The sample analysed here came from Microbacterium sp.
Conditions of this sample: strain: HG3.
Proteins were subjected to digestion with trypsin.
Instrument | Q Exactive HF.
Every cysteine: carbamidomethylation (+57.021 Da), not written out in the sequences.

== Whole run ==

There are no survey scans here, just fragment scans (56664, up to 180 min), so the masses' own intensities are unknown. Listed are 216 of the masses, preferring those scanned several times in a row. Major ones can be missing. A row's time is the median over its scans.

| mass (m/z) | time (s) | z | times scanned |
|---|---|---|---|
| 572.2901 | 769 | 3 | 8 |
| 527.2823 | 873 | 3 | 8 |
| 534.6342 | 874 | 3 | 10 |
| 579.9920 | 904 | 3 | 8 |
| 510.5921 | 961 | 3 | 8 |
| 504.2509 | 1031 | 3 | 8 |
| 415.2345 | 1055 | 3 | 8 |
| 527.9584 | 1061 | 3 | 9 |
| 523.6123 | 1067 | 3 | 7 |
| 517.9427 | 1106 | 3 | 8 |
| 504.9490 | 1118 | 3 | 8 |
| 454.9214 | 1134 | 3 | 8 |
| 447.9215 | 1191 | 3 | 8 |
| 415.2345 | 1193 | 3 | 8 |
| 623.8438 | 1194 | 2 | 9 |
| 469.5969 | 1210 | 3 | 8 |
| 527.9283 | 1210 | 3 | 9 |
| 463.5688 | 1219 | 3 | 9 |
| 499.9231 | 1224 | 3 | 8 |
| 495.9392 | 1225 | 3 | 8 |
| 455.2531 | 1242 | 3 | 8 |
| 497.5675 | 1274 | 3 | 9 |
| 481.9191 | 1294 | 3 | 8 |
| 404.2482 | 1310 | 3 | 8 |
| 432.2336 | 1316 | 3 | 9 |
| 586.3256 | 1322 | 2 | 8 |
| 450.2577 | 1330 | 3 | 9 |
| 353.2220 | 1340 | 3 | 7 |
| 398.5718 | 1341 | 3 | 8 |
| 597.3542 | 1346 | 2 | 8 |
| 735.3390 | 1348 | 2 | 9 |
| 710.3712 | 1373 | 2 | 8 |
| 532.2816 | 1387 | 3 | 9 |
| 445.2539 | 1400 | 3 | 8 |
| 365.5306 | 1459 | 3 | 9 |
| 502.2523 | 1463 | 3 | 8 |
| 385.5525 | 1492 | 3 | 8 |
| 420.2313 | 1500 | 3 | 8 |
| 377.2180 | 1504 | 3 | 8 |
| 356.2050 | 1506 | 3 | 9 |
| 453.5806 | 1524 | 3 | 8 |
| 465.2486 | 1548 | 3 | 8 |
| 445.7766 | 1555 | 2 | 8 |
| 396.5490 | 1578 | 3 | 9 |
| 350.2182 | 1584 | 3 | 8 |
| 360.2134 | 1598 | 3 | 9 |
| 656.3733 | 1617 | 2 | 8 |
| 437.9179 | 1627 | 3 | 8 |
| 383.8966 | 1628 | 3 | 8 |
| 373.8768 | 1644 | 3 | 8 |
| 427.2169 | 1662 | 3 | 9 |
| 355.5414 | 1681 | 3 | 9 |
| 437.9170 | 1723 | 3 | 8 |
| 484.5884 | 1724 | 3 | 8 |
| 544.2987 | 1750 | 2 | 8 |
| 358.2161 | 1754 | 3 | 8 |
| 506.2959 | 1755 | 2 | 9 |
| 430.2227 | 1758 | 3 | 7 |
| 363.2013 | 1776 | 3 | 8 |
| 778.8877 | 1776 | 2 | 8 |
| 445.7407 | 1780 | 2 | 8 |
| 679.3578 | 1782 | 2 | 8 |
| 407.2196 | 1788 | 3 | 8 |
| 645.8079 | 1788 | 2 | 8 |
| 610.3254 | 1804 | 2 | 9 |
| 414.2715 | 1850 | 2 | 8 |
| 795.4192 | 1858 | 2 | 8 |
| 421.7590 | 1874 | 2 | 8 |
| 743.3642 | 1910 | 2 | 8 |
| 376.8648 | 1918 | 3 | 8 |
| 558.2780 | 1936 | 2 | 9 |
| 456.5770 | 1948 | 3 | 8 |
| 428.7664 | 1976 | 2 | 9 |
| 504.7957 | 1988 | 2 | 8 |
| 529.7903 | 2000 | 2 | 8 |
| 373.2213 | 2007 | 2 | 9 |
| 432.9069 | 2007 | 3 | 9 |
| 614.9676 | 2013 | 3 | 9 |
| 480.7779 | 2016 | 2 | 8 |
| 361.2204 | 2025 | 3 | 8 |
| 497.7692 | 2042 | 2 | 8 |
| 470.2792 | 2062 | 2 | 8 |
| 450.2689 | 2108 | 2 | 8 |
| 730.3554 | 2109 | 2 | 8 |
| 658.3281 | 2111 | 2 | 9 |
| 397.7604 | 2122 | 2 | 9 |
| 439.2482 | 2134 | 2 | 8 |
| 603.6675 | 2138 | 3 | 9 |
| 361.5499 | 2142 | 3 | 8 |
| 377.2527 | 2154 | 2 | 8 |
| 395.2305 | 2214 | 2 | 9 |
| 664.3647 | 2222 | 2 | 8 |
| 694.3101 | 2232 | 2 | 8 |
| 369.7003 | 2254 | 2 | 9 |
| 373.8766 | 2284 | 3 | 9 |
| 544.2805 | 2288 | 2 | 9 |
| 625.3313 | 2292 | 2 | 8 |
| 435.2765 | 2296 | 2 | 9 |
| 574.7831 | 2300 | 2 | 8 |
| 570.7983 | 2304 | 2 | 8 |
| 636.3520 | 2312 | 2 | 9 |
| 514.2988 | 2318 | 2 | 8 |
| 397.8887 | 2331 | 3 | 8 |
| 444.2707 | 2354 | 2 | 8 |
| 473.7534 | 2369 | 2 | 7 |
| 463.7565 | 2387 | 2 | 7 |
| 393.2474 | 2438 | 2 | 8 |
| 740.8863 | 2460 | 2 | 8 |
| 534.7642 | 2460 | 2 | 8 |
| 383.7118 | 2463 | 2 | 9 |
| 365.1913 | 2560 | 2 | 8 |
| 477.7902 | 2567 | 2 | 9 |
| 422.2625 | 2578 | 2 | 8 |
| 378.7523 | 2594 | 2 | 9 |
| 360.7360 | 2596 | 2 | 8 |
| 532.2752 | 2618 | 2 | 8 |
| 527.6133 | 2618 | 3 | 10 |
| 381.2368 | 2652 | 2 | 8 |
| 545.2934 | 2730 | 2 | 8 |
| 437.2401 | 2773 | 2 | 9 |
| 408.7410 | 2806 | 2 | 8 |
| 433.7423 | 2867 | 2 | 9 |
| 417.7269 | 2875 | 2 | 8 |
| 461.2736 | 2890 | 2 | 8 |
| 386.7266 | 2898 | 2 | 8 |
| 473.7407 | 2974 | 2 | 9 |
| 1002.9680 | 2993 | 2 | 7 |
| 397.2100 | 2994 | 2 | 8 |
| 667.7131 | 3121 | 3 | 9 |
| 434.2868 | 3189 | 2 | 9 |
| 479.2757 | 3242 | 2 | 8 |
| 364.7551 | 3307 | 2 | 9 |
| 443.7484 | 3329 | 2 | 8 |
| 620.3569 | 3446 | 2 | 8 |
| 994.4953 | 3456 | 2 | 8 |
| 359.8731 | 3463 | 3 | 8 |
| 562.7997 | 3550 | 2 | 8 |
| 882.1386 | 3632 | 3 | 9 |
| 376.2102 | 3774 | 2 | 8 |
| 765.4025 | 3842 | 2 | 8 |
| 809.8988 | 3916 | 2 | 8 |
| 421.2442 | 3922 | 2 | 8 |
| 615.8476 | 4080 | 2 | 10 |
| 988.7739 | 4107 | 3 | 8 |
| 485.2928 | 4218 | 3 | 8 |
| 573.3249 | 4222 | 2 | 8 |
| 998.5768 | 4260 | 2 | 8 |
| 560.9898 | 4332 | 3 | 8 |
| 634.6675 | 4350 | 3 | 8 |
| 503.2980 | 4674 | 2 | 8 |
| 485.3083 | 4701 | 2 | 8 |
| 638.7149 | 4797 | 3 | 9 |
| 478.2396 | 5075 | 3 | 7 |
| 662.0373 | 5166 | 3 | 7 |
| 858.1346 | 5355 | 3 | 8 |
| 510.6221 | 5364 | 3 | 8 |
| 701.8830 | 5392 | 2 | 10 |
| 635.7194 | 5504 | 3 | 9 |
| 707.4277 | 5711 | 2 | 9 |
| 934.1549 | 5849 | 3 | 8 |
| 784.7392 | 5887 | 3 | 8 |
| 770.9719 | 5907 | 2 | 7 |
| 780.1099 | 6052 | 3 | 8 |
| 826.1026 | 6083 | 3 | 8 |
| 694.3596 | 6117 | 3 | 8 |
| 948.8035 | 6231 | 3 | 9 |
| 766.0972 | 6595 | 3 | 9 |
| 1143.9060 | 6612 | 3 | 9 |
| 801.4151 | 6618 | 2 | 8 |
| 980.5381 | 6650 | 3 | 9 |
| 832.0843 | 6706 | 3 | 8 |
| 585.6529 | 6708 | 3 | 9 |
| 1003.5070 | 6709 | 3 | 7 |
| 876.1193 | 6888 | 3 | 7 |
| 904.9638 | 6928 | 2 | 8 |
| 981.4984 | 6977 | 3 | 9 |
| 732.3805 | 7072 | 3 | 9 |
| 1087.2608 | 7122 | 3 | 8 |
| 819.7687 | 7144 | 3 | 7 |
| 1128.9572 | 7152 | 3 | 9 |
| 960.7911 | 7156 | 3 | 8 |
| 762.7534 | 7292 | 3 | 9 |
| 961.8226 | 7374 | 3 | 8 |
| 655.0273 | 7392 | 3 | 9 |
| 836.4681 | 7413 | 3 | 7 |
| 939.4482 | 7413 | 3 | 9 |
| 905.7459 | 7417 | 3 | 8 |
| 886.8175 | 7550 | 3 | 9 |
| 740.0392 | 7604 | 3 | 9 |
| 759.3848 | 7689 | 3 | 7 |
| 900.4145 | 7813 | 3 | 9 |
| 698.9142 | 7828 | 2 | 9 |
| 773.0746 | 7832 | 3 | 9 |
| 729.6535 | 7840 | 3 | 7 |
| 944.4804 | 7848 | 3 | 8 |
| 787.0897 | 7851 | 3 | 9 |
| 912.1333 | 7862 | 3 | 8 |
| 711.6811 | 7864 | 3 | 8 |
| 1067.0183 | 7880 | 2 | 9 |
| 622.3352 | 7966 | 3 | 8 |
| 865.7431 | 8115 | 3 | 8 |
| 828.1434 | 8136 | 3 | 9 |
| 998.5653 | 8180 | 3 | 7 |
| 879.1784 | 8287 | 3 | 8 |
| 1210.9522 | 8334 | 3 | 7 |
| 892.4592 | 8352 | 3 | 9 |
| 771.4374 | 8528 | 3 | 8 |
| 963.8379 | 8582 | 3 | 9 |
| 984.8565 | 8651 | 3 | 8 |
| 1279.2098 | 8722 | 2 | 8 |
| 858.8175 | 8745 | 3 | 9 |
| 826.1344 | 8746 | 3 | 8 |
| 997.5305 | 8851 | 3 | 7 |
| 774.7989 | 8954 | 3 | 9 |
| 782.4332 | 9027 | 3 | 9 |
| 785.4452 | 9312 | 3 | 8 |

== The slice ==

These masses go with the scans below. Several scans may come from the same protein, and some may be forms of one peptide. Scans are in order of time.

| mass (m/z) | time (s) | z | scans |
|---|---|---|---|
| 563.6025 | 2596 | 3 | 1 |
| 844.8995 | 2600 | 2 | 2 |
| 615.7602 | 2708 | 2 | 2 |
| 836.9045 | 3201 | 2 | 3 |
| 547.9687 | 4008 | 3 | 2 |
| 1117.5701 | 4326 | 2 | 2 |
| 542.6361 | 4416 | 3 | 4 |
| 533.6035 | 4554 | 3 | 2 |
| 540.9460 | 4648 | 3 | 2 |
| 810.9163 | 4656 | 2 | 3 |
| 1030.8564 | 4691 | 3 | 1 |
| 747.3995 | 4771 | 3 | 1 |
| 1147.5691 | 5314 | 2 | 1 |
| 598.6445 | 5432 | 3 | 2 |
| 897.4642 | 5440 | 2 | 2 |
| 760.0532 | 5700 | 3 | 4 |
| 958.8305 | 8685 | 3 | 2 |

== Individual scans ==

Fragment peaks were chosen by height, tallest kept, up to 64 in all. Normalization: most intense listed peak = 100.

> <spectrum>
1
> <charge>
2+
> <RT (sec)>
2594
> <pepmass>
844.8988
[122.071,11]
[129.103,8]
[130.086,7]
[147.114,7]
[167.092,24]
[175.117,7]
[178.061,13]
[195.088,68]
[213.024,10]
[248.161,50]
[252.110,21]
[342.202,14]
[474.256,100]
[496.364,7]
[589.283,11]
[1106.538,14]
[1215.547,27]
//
Best hit: GHGAM[+15.9949]IAAEFVDPETK
Confidence: high, 90%
Source protein: 4-aminobutyrate--2-oxoglutarate transaminase (gabT, A0ACD4B3L7, Microbacterium maritypicum)
Annotated peaks: 474.256 -> y4, 195.088 -> b2, 248.161 -> y2, 1215.547 -> b12, 167.092 -> a2, 252.110 -> b3, 1106.538 -> y10, 589.283 -> y5, 129.103 -> y1-H2O, 130.086 -> y1-NH3, 147.114 -> y1

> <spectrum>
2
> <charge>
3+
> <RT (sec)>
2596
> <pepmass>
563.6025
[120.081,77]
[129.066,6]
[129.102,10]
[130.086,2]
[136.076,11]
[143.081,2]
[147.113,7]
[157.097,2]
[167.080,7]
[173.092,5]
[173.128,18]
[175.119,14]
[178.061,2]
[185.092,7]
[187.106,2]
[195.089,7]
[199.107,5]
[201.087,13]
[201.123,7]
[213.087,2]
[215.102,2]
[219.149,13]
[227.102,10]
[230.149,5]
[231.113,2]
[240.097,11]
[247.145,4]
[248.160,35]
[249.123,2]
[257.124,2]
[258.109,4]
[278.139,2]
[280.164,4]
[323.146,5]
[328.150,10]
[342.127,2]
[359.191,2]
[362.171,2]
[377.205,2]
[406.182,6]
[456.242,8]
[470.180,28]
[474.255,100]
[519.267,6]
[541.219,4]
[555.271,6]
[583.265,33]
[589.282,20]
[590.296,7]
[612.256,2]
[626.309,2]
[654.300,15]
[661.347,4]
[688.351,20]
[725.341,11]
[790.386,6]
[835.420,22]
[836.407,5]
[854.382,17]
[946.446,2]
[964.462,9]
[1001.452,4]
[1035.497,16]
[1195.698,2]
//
Same neutral mass as scan 1, in a different charge state and at about the same time. The peaks in common include that scan's b2, y1, y2, y4 and y5.
Best hit: GHGAM[+15.9949]IAAEFVDPETK
Confidence: very high, 99%
Source protein: 4-aminobutyrate--2-oxoglutarate transaminase (gabT, A0ACD4B3L7, Microbacterium maritypicum)
Annotated peaks: 474.255 -> y4, 120.081 -> imm F, 248.160 -> y2, 583.265 -> b6, 470.180 -> b5, 835.420 -> y7, 688.351 -> y6, 589.282 -> y5, 854.382 -> b9, 1035.497 -> y9, 654.300 -> b7, 201.087 -> int(AE), 219.149 -> int(FV-CO), 725.341 -> b8, 227.102 -> int(PE), 328.150 -> int(PET), 129.102 -> y1-H2O, 964.462 -> y8, 456.242 -> y4-H2O, 185.092 -> int(DP-CO), 195.089 -> b2, 147.113 -> y1, 129.066 -> int(GA), 406.182 -> b5-CH4SO, 555.271 -> a6, 519.267 -> b6-CH4SO, 790.386 -> b9-CH4SO, 173.092 -> int(AE-CO), 230.149 -> y2-H2O, 323.146 -> b4, 199.107 -> int(PE-CO), 247.145 -> int(FV), 1001.452 -> b10, 215.102 -> int(VD), 362.171 -> int(FVD), 143.081 -> int(AA), 377.205 -> y3, 359.191 -> y3-H2O, 946.446 -> y8-H2O, 213.087 -> int(DP), 187.106 -> int(VD-CO), 626.309 -> a7, 342.127 -> int(DPE), 130.086 -> y1-NH3

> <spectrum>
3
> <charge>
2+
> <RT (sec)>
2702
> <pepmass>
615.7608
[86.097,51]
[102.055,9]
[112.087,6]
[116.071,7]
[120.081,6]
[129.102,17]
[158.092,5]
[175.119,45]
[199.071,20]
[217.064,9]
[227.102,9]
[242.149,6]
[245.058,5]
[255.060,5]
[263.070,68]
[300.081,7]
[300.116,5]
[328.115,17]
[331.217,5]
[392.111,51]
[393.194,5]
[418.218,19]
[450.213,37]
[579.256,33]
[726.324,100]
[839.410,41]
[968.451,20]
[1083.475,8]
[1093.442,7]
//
Best hit: M[+15.9949]DEIFEGSMR
Confidence: very high, 99%
Source protein: Phosphoenolpyruvate carboxykinase [GTP] (pckG, A0AAJ5SK89, Microbacterium maritypicum)
Annotated peaks: 726.324 -> y6, 263.070 -> b2, 86.097 -> imm L/I, 392.111 -> b3, 175.119 -> y1, 839.410 -> y7, 450.213 -> y4, 579.256 -> y5, 199.071 -> b2-CH4SO, 968.451 -> y8, 328.115 -> b3-CH4SO, 102.055 -> imm E, 1083.475 -> y9, 112.087 -> imm R-NH3, 120.081 -> imm F, 158.092 -> y1-NH3, 393.194 -> y3, 245.058 -> b2-H2O

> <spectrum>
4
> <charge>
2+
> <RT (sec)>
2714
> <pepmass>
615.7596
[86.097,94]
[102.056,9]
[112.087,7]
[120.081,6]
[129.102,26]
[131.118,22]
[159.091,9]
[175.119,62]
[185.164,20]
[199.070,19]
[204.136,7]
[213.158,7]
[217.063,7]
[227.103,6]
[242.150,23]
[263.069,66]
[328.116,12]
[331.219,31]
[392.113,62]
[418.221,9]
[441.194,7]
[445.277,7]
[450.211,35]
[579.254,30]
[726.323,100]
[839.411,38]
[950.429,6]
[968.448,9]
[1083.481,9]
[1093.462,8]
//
The same precursor as scan 3 and at about the same time. Shared peaks include that scan's b3, y1, y4, y5, y6, y7, y8 and y9.
Best hit: M[+15.9949]DEIFEGSMR
Confidence: very high, 99%
Source protein: Phosphoenolpyruvate carboxykinase [GTP] (pckG, A0AAJ5SK89, Microbacterium maritypicum)
Annotated peaks: 726.323 -> y6, 86.097 -> imm L/I, 263.069 -> b2, 175.119 -> y1, 392.113 -> b3, 839.411 -> y7, 450.211 -> y4, 579.254 -> y5, 199.070 -> b2-CH4SO, 328.116 -> b3-CH4SO, 968.448 -> y8, 1083.481 -> y9, 102.056 -> imm E, 112.087 -> imm R-NH3, 441.194 -> b4-CH4SO, 950.429 -> y8-H2O, 120.081 -> imm F

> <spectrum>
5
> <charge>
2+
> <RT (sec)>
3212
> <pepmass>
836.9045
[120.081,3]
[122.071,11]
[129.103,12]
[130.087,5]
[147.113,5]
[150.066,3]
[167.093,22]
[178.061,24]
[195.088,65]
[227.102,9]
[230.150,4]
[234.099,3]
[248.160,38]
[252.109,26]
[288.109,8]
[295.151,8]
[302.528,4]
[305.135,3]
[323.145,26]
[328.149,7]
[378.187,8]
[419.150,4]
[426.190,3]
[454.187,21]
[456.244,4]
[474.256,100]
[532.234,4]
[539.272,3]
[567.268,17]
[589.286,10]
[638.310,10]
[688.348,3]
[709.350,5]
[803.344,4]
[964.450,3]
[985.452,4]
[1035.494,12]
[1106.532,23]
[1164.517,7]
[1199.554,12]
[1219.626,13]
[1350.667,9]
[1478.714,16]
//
Against scan 1, the neutral mass is about 15.99 Da lighter. Recurring here: that scan's b2, b3, y1, y2, y4, y5 and y10. Shifted by that mass: that scan's b12 to 1199.554.
Best hit: GHGAMIAAEFVDPETK
Confidence: very high, 99%
Source protein: 4-aminobutyrate--2-oxoglutarate transaminase (gabT, A0ACD4B3L7, Microbacterium maritypicum)
Annotated peaks: 474.256 -> y4, 195.088 -> b2, 248.160 -> y2, 323.145 -> b4, 252.109 -> b3, 1106.532 -> y10, 167.093 -> a2, 454.187 -> b5, 567.268 -> b6, 1478.714 -> y14, 1219.626 -> y11, 1035.494 -> y9, 1199.554 -> b12, 129.103 -> y1-H2O, 638.310 -> b7, 589.286 -> y5, 1350.667 -> y12, 227.102 -> int(PE), 295.151 -> a4, 328.149 -> int(PET), 709.350 -> b8, 130.087 -> y1-NH3, 147.113 -> y1, 985.452 -> b10, 456.244 -> y4-H2O, 230.150 -> y2-H2O, 426.190 -> a5, 964.450 -> y8, 120.081 -> imm F, 688.348 -> y6, 305.135 -> b4-H2O, 539.272 -> a6, 234.099 -> b3-H2O

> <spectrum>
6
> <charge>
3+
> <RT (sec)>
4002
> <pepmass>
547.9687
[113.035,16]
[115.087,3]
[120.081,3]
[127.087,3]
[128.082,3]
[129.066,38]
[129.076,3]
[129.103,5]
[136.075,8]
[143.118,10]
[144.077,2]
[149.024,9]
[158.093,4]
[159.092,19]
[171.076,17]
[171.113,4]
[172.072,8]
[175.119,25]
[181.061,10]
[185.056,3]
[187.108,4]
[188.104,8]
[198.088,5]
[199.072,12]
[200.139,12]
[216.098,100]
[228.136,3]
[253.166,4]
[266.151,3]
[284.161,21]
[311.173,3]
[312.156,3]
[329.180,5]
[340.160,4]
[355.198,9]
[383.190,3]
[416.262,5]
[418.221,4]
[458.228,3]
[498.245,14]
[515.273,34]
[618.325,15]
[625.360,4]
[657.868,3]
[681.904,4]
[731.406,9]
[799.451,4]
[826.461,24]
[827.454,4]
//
Best hit: TNLAM[+15.9949]LRPTIPGWR
Confidence: high, 90%
Source protein: Phosphoenolpyruvate carboxykinase [GTP] (pckG, A0AAJ5SK89, Microbacterium maritypicum)
Annotated peaks: 216.098 -> b2, 515.273 -> y4, 175.119 -> y1, 826.461 -> y7, 159.092 -> imm W, 498.245 -> y4-NH3, 199.072 -> b2-NH3, 200.139 -> int(NL-CO), 188.104 -> a2, 198.088 -> b2-H2O, 329.180 -> b3, 158.093 -> y1-NH3, 418.221 -> y3, 311.173 -> b3-H2O, 228.136 -> int(NL), 383.190 -> b4-NH3, 312.156 -> b3-NH3

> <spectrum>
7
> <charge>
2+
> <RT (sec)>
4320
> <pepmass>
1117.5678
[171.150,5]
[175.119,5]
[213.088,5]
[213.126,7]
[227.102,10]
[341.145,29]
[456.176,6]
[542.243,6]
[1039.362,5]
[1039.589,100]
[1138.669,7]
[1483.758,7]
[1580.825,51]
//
Best hit: VVDPENPTEDVPAGAAGELVVR
Confidence: low, 60%
Lower-ranked matches: something else (low, 40%)
Annotated peaks: 1039.589 -> y11, 1580.825 -> y16, 341.145 -> int(PEN), 227.102 -> int(PE), 1483.758 -> y15, 542.243 -> int(PTEDV), 213.088 -> int(DP), 171.150 -> a2, 175.119 -> y1

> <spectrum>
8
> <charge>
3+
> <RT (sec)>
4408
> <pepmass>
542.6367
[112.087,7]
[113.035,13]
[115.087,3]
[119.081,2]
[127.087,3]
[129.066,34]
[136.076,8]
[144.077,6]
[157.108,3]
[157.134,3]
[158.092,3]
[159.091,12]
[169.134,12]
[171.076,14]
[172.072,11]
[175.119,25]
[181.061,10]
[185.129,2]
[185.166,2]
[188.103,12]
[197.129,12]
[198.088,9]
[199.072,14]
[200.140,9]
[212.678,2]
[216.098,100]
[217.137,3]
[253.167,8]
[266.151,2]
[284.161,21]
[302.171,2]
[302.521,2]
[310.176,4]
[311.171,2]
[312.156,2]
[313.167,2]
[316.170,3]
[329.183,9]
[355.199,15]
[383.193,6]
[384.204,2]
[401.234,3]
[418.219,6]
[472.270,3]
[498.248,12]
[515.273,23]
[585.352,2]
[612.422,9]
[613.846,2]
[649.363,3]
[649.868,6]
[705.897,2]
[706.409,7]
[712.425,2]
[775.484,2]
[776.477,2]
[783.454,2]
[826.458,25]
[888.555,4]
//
Compared with scan 6, the neutral mass is about 16.00 Da lighter. Recurring here: that scan's b2, b3, y1, y3, y4 and y7.
Best hit: TNLAMLRPTIPGWR
Confidence: very high, 99%
Source protein: Phosphoenolpyruvate carboxykinase [GTP] (pckG, A0AAJ5SK89, Microbacterium maritypicum)
Annotated peaks: 216.098 -> b2, 175.119 -> y1, 826.458 -> y7, 515.273 -> y4, 199.072 -> b2-NH3, 159.091 -> imm W, 188.103 -> a2, 498.248 -> y4-NH3, 329.183 -> b3, 198.088 -> b2-H2O, 112.087 -> imm R-NH3, 418.219 -> y3, 383.193 -> b4-NH3, 158.092 -> y1-NH3, 649.363 -> y11(2+), 316.170 -> int(LAM), 401.234 -> int(MLR), 157.134 -> int(LA-CO), 472.270 -> int(AMLR), 157.108 -> y1-H2O, 311.171 -> b3-H2O, 312.156 -> b3-NH3, 185.129 -> int(LA), 613.846 -> y10(2+)

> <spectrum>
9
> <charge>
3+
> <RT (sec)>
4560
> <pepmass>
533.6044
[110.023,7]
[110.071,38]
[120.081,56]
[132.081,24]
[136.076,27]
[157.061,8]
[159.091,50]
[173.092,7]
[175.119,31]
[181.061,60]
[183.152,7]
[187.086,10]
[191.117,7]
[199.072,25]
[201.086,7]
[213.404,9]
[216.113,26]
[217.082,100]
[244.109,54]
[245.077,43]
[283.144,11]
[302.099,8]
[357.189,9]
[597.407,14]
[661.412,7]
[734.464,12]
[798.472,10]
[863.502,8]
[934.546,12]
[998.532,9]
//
Best hit: DEGWLAEHM[+15.9949]LLIR
Confidence: very high, 99%
Source protein: Phosphoenolpyruvate carboxykinase [GTP] (pckG, A0AAJ5SK89, Microbacterium maritypicum)
Annotated peaks: 217.082 -> a2, 244.109 -> int(GW), 159.091 -> imm W, 245.077 -> b2, 110.071 -> imm H, 175.119 -> y1, 216.113 -> int(GW-CO), 597.407 -> y5-CH4SO, 734.464 -> y6-CH4SO, 934.546 -> y8-CH4SO, 798.472 -> y6, 998.532 -> y8, 302.099 -> b3, 201.086 -> int(AE), 661.412 -> y5, 173.092 -> int(AE-CO)

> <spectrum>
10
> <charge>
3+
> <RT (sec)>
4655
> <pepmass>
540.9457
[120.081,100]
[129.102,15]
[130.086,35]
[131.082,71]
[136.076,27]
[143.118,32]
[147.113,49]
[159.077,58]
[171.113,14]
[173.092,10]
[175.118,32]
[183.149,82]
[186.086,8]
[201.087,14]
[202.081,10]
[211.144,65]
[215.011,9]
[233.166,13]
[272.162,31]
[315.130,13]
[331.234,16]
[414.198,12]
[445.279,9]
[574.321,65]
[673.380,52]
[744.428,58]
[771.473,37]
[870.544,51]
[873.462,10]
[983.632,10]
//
Best hit: SALFNSGAEAVENAIK
Confidence: very high, 99%
Source protein: 4-aminobutyrate--2-oxoglutarate transaminase (gabT, A0ACD4B3L7, Microbacterium maritypicum)
Annotated peaks: 120.081 -> imm F, 131.082 -> a2, 574.321 -> y5, 744.428 -> y7, 159.077 -> b2, 673.380 -> y6, 147.113 -> y1, 130.086 -> y1-NH3, 143.118 -> int(AV-CO), 272.162 -> b3, 331.234 -> y3, 129.102 -> y1-H2O, 201.087 -> int(AE), 171.113 -> int(AV), 315.130 -> int(ENA), 414.198 -> int(AVEN), 173.092 -> int(AE-CO), 873.462 -> y8, 202.081 -> int(NS), 445.279 -> y4, 186.086 -> int(NA)

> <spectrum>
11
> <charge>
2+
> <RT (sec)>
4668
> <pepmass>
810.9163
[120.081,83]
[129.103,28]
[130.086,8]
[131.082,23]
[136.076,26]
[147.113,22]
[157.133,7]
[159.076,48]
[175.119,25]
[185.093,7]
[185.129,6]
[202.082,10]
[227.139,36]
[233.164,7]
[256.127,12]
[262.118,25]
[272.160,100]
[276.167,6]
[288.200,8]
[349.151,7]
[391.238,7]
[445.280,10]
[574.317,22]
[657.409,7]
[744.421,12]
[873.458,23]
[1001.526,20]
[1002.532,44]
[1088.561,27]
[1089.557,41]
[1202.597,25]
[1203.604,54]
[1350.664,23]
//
The same neutral mass as scan 10, in a different charge state and at about the same time. The peaks in common include that scan's b2, b3, y1, y4, y5, y7 and y8.
Best hit: SALFNSGAEAVENAIK
Confidence: very high, 99%
Source protein: 4-aminobutyrate--2-oxoglutarate transaminase (gabT, A0ACD4B3L7, Microbacterium maritypicum)
Annotated peaks: 272.160 -> b3, 120.081 -> imm F, 159.076 -> b2, 129.103 -> y1-H2O, 1088.561 -> y11, 262.118 -> int(FN), 1202.597 -> y12, 131.082 -> a2, 873.458 -> y8, 147.113 -> y1, 574.317 -> y5, 1001.526 -> y10, 744.421 -> y7, 445.280 -> y4, 202.082 -> int(NS), 130.086 -> y1-NH3, 157.133 -> int(AL-CO), 349.151 -> int(FNS), 185.129 -> int(AL)

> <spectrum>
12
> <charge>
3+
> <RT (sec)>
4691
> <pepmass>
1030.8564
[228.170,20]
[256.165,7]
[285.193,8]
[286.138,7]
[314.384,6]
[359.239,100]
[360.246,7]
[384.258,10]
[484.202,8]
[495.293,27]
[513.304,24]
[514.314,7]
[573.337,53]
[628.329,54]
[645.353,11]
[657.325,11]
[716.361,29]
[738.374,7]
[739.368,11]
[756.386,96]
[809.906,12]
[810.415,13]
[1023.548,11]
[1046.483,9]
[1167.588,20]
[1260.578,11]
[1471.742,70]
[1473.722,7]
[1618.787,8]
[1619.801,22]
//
Best hit: no reliable match
Part of the spectrum fits: VGVKEDQPGLGYLDPVTGDRTGFDVDIAR (3+, m/z 1030.52): 256.165 -> b3, 359.239 -> y3, 384.258 -> b4, 513.304 -> b5, 573.337 -> y5, 628.329 -> b6, 756.386 -> b7, 1023.548 -> b10, 1471.742 -> b14

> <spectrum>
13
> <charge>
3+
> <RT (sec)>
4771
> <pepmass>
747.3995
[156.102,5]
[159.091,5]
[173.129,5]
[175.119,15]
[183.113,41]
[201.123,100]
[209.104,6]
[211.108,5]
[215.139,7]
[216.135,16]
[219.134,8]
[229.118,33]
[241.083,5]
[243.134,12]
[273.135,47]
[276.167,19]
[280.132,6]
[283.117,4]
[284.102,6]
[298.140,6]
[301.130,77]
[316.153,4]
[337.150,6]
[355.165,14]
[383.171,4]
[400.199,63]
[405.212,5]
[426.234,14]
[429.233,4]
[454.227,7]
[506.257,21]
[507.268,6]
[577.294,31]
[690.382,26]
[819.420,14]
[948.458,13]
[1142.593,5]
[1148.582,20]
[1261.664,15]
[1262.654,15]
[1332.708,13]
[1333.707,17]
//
Best hit: no peptide assigned

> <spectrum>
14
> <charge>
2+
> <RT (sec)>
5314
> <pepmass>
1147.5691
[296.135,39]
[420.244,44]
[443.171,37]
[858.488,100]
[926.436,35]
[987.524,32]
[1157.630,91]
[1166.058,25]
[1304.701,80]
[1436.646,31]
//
Best hit: TGHM[+15.9949]FASEIFGIEPDLITTAK
Confidence: high, 90%
Source protein: 4-aminobutyrate--2-oxoglutarate transaminase (gabT, A0ACD4B3L7, Microbacterium maritypicum)
Annotated peaks: 858.488 -> y8, 1157.630 -> y11, 1304.701 -> y12, 420.244 -> y4, 296.135 -> b3, 443.171 -> b4, 926.436 -> b9-CH4SO, 987.524 -> y9, 1436.646 -> b13

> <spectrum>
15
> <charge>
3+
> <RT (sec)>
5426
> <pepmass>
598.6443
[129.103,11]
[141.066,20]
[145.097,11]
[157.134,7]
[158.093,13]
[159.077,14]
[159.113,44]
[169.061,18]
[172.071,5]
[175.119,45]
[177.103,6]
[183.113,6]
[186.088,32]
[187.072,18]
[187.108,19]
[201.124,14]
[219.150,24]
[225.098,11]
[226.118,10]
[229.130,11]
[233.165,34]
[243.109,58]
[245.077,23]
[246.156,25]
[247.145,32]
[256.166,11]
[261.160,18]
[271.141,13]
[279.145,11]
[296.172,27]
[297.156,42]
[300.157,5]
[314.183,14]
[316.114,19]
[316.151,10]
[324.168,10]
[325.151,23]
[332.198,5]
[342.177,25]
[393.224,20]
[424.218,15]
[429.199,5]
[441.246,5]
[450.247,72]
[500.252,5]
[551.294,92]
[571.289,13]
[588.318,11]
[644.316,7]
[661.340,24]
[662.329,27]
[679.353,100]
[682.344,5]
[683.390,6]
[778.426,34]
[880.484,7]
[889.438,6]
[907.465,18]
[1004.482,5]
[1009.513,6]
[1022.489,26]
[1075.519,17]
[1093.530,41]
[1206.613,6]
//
Best hit: ANGVVFIADEVQTGFAR
Confidence: very high, 99%
Source protein: 4-aminobutyrate--2-oxoglutarate transaminase (gabT, A0ACD4B3L7, Microbacterium maritypicum)
Annotated peaks: 679.353 -> y6, 551.294 -> y5, 450.247 -> y4, 243.109 -> b3, 175.119 -> y1, 1093.530 -> y10, 233.165 -> int(FI-CO), 778.426 -> y7, 247.145 -> int(VF), 186.088 -> b2, 662.329 -> y6-NH3, 1022.489 -> y9, 246.156 -> y2, 342.177 -> b4, 661.340 -> y6-H2O, 219.150 -> int(VF-CO), 325.151 -> b4-NH3, 245.077 -> int(DE), 393.224 -> y3, 141.066 -> int(TG-H2O), 316.114 -> int(ADE), 169.061 -> b2-NH3, 907.465 -> y8, 261.160 -> int(FI), 187.072 -> int(AD), 1075.519 -> y10-H2O, 424.218 -> b5-NH3, 314.183 -> a4, 159.077 -> int(TG), 158.093 -> a2, 271.141 -> int(NGV), 571.289 -> b6-NH3, 256.166 -> int(GVV), 225.098 -> b3-H2O, 588.318 -> b6, 229.130 -> y2-NH3, 324.168 -> b4-H2O, 683.390 -> b7-H2O, 1206.613 -> y11, 429.199 -> int(IADE), 300.157 -> int(IAD), 172.071 -> int(NG), 1004.482 -> y9-H2O, 332.198 -> int(FIA), 441.246 -> b5

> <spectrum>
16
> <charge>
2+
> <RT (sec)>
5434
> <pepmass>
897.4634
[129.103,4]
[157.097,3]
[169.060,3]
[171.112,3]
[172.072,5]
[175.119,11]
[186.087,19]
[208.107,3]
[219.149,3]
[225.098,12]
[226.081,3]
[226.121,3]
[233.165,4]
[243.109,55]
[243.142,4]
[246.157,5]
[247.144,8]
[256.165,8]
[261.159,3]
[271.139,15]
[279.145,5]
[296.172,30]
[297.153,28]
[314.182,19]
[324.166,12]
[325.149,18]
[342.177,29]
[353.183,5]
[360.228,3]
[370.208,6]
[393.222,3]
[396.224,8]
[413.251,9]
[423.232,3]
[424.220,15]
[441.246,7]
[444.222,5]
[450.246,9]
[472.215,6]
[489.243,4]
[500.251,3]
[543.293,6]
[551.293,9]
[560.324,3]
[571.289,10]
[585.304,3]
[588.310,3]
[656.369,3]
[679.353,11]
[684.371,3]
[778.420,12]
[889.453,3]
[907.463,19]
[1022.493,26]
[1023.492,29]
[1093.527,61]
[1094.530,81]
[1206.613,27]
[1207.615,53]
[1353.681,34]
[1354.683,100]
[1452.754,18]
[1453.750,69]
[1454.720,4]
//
The same neutral mass as scan 15, at another charge and at about the same time. Shared peaks include that scan's y4, y5, y6, y7, y8, y9, y10 and y11.
Best hit: ANGVVFIADEVQTGFAR
Confidence: high, 95%
Source protein: 4-aminobutyrate--2-oxoglutarate transaminase (gabT, A0ACD4B3L7, Microbacterium maritypicum)
Annotated peaks: 1094.530 -> y10 13C, 1093.527 -> y10, 243.109 -> b3, 1353.681 -> y12, 1023.492 -> y9 13C, 342.177 -> b4, 1206.613 -> y11, 1022.493 -> y9, 314.182 -> a4, 186.087 -> b2, 907.463 -> y8, 325.149 -> b4-NH3, 1452.754 -> y13, 271.139 -> int(NGV), 424.220 -> b5-NH3, 225.098 -> b3-H2O, 778.420 -> y7, 324.166 -> b4-H2O, 679.353 -> y6, 175.119 -> y1, 571.289 -> b6-NH3, 450.246 -> y4, 551.293 -> y5, 413.251 -> a5, 247.144 -> int(VF), 256.165 -> int(GVV), 441.246 -> b5, 370.208 -> int(NGVV), 172.072 -> int(NG), 246.157 -> y2, 129.103 -> int(GV-CO), 233.165 -> int(FI-CO), 393.222 -> y3, 219.149 -> int(VF-CO), 360.228 -> int(VFI), 588.310 -> b6, 684.371 -> b7-NH3, 423.232 -> b5-H2O, 157.097 -> int(GV), 169.060 -> b2-NH3, 261.159 -> int(FI), 889.453 -> y8-H2O, 226.081 -> b3-NH3

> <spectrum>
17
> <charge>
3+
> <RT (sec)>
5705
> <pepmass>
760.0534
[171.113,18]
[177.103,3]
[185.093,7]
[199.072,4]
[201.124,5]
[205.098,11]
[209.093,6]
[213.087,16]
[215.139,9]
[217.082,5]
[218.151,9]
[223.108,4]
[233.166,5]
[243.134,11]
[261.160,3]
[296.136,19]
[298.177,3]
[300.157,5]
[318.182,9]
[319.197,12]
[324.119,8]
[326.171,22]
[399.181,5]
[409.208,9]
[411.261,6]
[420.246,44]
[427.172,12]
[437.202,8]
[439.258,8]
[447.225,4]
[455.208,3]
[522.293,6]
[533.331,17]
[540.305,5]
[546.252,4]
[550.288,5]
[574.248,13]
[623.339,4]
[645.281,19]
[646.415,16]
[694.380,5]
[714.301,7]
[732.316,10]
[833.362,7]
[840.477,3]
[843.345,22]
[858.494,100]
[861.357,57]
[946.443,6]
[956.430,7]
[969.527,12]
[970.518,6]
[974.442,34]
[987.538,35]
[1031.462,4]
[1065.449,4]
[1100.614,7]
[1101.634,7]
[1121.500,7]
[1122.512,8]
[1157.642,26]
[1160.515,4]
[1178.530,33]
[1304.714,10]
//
Against scan 14, this peptide measures about 15.99 Da lighter. The peaks in common include scan 14's b3, y4, y8, y9, y11 and y12.
Best hit: TGHMFASEIFGIEPDLITTAK
Confidence: very high, 99%
Source protein: 4-aminobutyrate--2-oxoglutarate transaminase (gabT, A0ACD4B3L7, Microbacterium maritypicum)
Annotated peaks: 858.494 -> y8, 861.357 -> b8, 420.246 -> y4, 987.538 -> y9, 974.442 -> b9, 1178.530 -> b11, 1157.642 -> y11, 843.345 -> b8-H2O, 326.171 -> int(PDL), 645.281 -> b6, 296.136 -> b3, 171.113 -> int(GI), 533.331 -> y5, 646.415 -> y6, 213.087 -> int(PD), 574.248 -> b5, 319.197 -> y3, 427.172 -> b4, 969.527 -> y9-H2O, 243.134 -> int(EI), 205.098 -> int(FG), 732.316 -> b7, 1304.714 -> y12, 218.151 -> y2, 318.182 -> int(IFG), 215.139 -> int(IT), 439.258 -> int(PDLI), 1122.512 -> b10 13C, 714.301 -> b7-H2O, 1121.500 -> b10, 956.430 -> b9-H2O, 1100.614 -> y10, 833.362 -> a8, 185.093 -> int(PD-CO), 946.443 -> a9, 970.518 -> y9-NH3, 201.124 -> y2-NH3, 300.157 -> int(GIE), 217.082 -> int(SE), 399.181 -> a4, 540.305 -> int(PDLIT), 233.166 -> int(IF-CO), 1160.515 -> b11-H2O, 199.072 -> int(SE-H2O), 546.252 -> a5, 447.225 -> int(EIFG), 177.103 -> int(FG-CO), 261.160 -> int(IF), 840.477 -> y8-H2O

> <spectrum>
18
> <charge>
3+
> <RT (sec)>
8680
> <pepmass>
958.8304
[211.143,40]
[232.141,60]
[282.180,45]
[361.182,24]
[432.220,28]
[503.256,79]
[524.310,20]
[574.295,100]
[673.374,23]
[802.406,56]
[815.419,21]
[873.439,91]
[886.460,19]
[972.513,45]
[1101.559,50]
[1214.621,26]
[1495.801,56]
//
Best hit: DGTDVTLLAYGSSVPLALEVAEVAAAEGR
Confidence: very high, 99%
Annotated peaks: 574.295 -> y6, 873.439 -> y9, 503.256 -> y5, 232.141 -> y2, 802.406 -> y8, 1495.801 -> y15, 1101.559 -> y11, 972.513 -> y10, 282.180 -> int(PLA), 211.143 -> int(PL), 432.220 -> y4, 1214.621 -> y12, 361.182 -> y3, 673.374 -> y7, 815.419 -> b8, 524.310 -> int(PLALE), 886.460 -> b9

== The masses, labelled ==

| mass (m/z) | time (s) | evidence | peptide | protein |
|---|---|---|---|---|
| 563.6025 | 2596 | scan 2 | GHGAM[+15.9949]IAAEFVDPETK | gabT |
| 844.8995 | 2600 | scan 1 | GHGAM[+15.9949]IAAEFVDPETK | gabT |
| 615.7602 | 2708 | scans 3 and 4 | M[+15.9949]DEIFEGSMR | pckG |
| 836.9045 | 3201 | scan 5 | GHGAMIAAEFVDPETK | gabT |
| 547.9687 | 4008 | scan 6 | TNLAM[+15.9949]LRPTIPGWR | pckG |
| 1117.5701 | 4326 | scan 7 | VVDPENPTEDVPAGAAGELVVR (uncertain) | - |
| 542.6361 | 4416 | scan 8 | TNLAMLRPTIPGWR | pckG |
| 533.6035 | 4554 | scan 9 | DEGWLAEHM[+15.9949]LLIR | pckG |
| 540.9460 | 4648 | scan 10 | SALFNSGAEAVENAIK | gabT |
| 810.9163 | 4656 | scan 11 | SALFNSGAEAVENAIK | gabT |
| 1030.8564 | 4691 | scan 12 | not assigned | - |
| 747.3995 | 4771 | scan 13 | not assigned | - |
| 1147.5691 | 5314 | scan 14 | TGHM[+15.9949]FASEIFGIEPDLITTAK | gabT |
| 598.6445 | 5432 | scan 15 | ANGVVFIADEVQTGFAR | gabT |
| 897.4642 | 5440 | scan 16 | ANGVVFIADEVQTGFAR | gabT |
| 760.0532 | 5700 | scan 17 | TGHMFASEIFGIEPDLITTAK | gabT |
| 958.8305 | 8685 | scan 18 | DGTDVTLLAYGSSVPLALEVAEVAAAEGR | - |

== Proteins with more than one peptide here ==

- Scans 1, 2, 5, 10, 11, 14, 15, 16 and 17: 4 peptides of 4-aminobutyrate--2-oxoglutarate transaminase (gabT, A0ACD4B3L7, Microbacterium maritypicum). These scans cover residues 134-149, 261-298 and 380-395 of its 454 residues.
- Scans 3, 4, 6, 8 and 9: 3 peptides of Phosphoenolpyruvate carboxykinase [GTP] (pckG, A0AAJ5SK89, Microbacterium maritypicum). These scans cover residues 127-136, 257-269 and 291-304 of its 620 residues.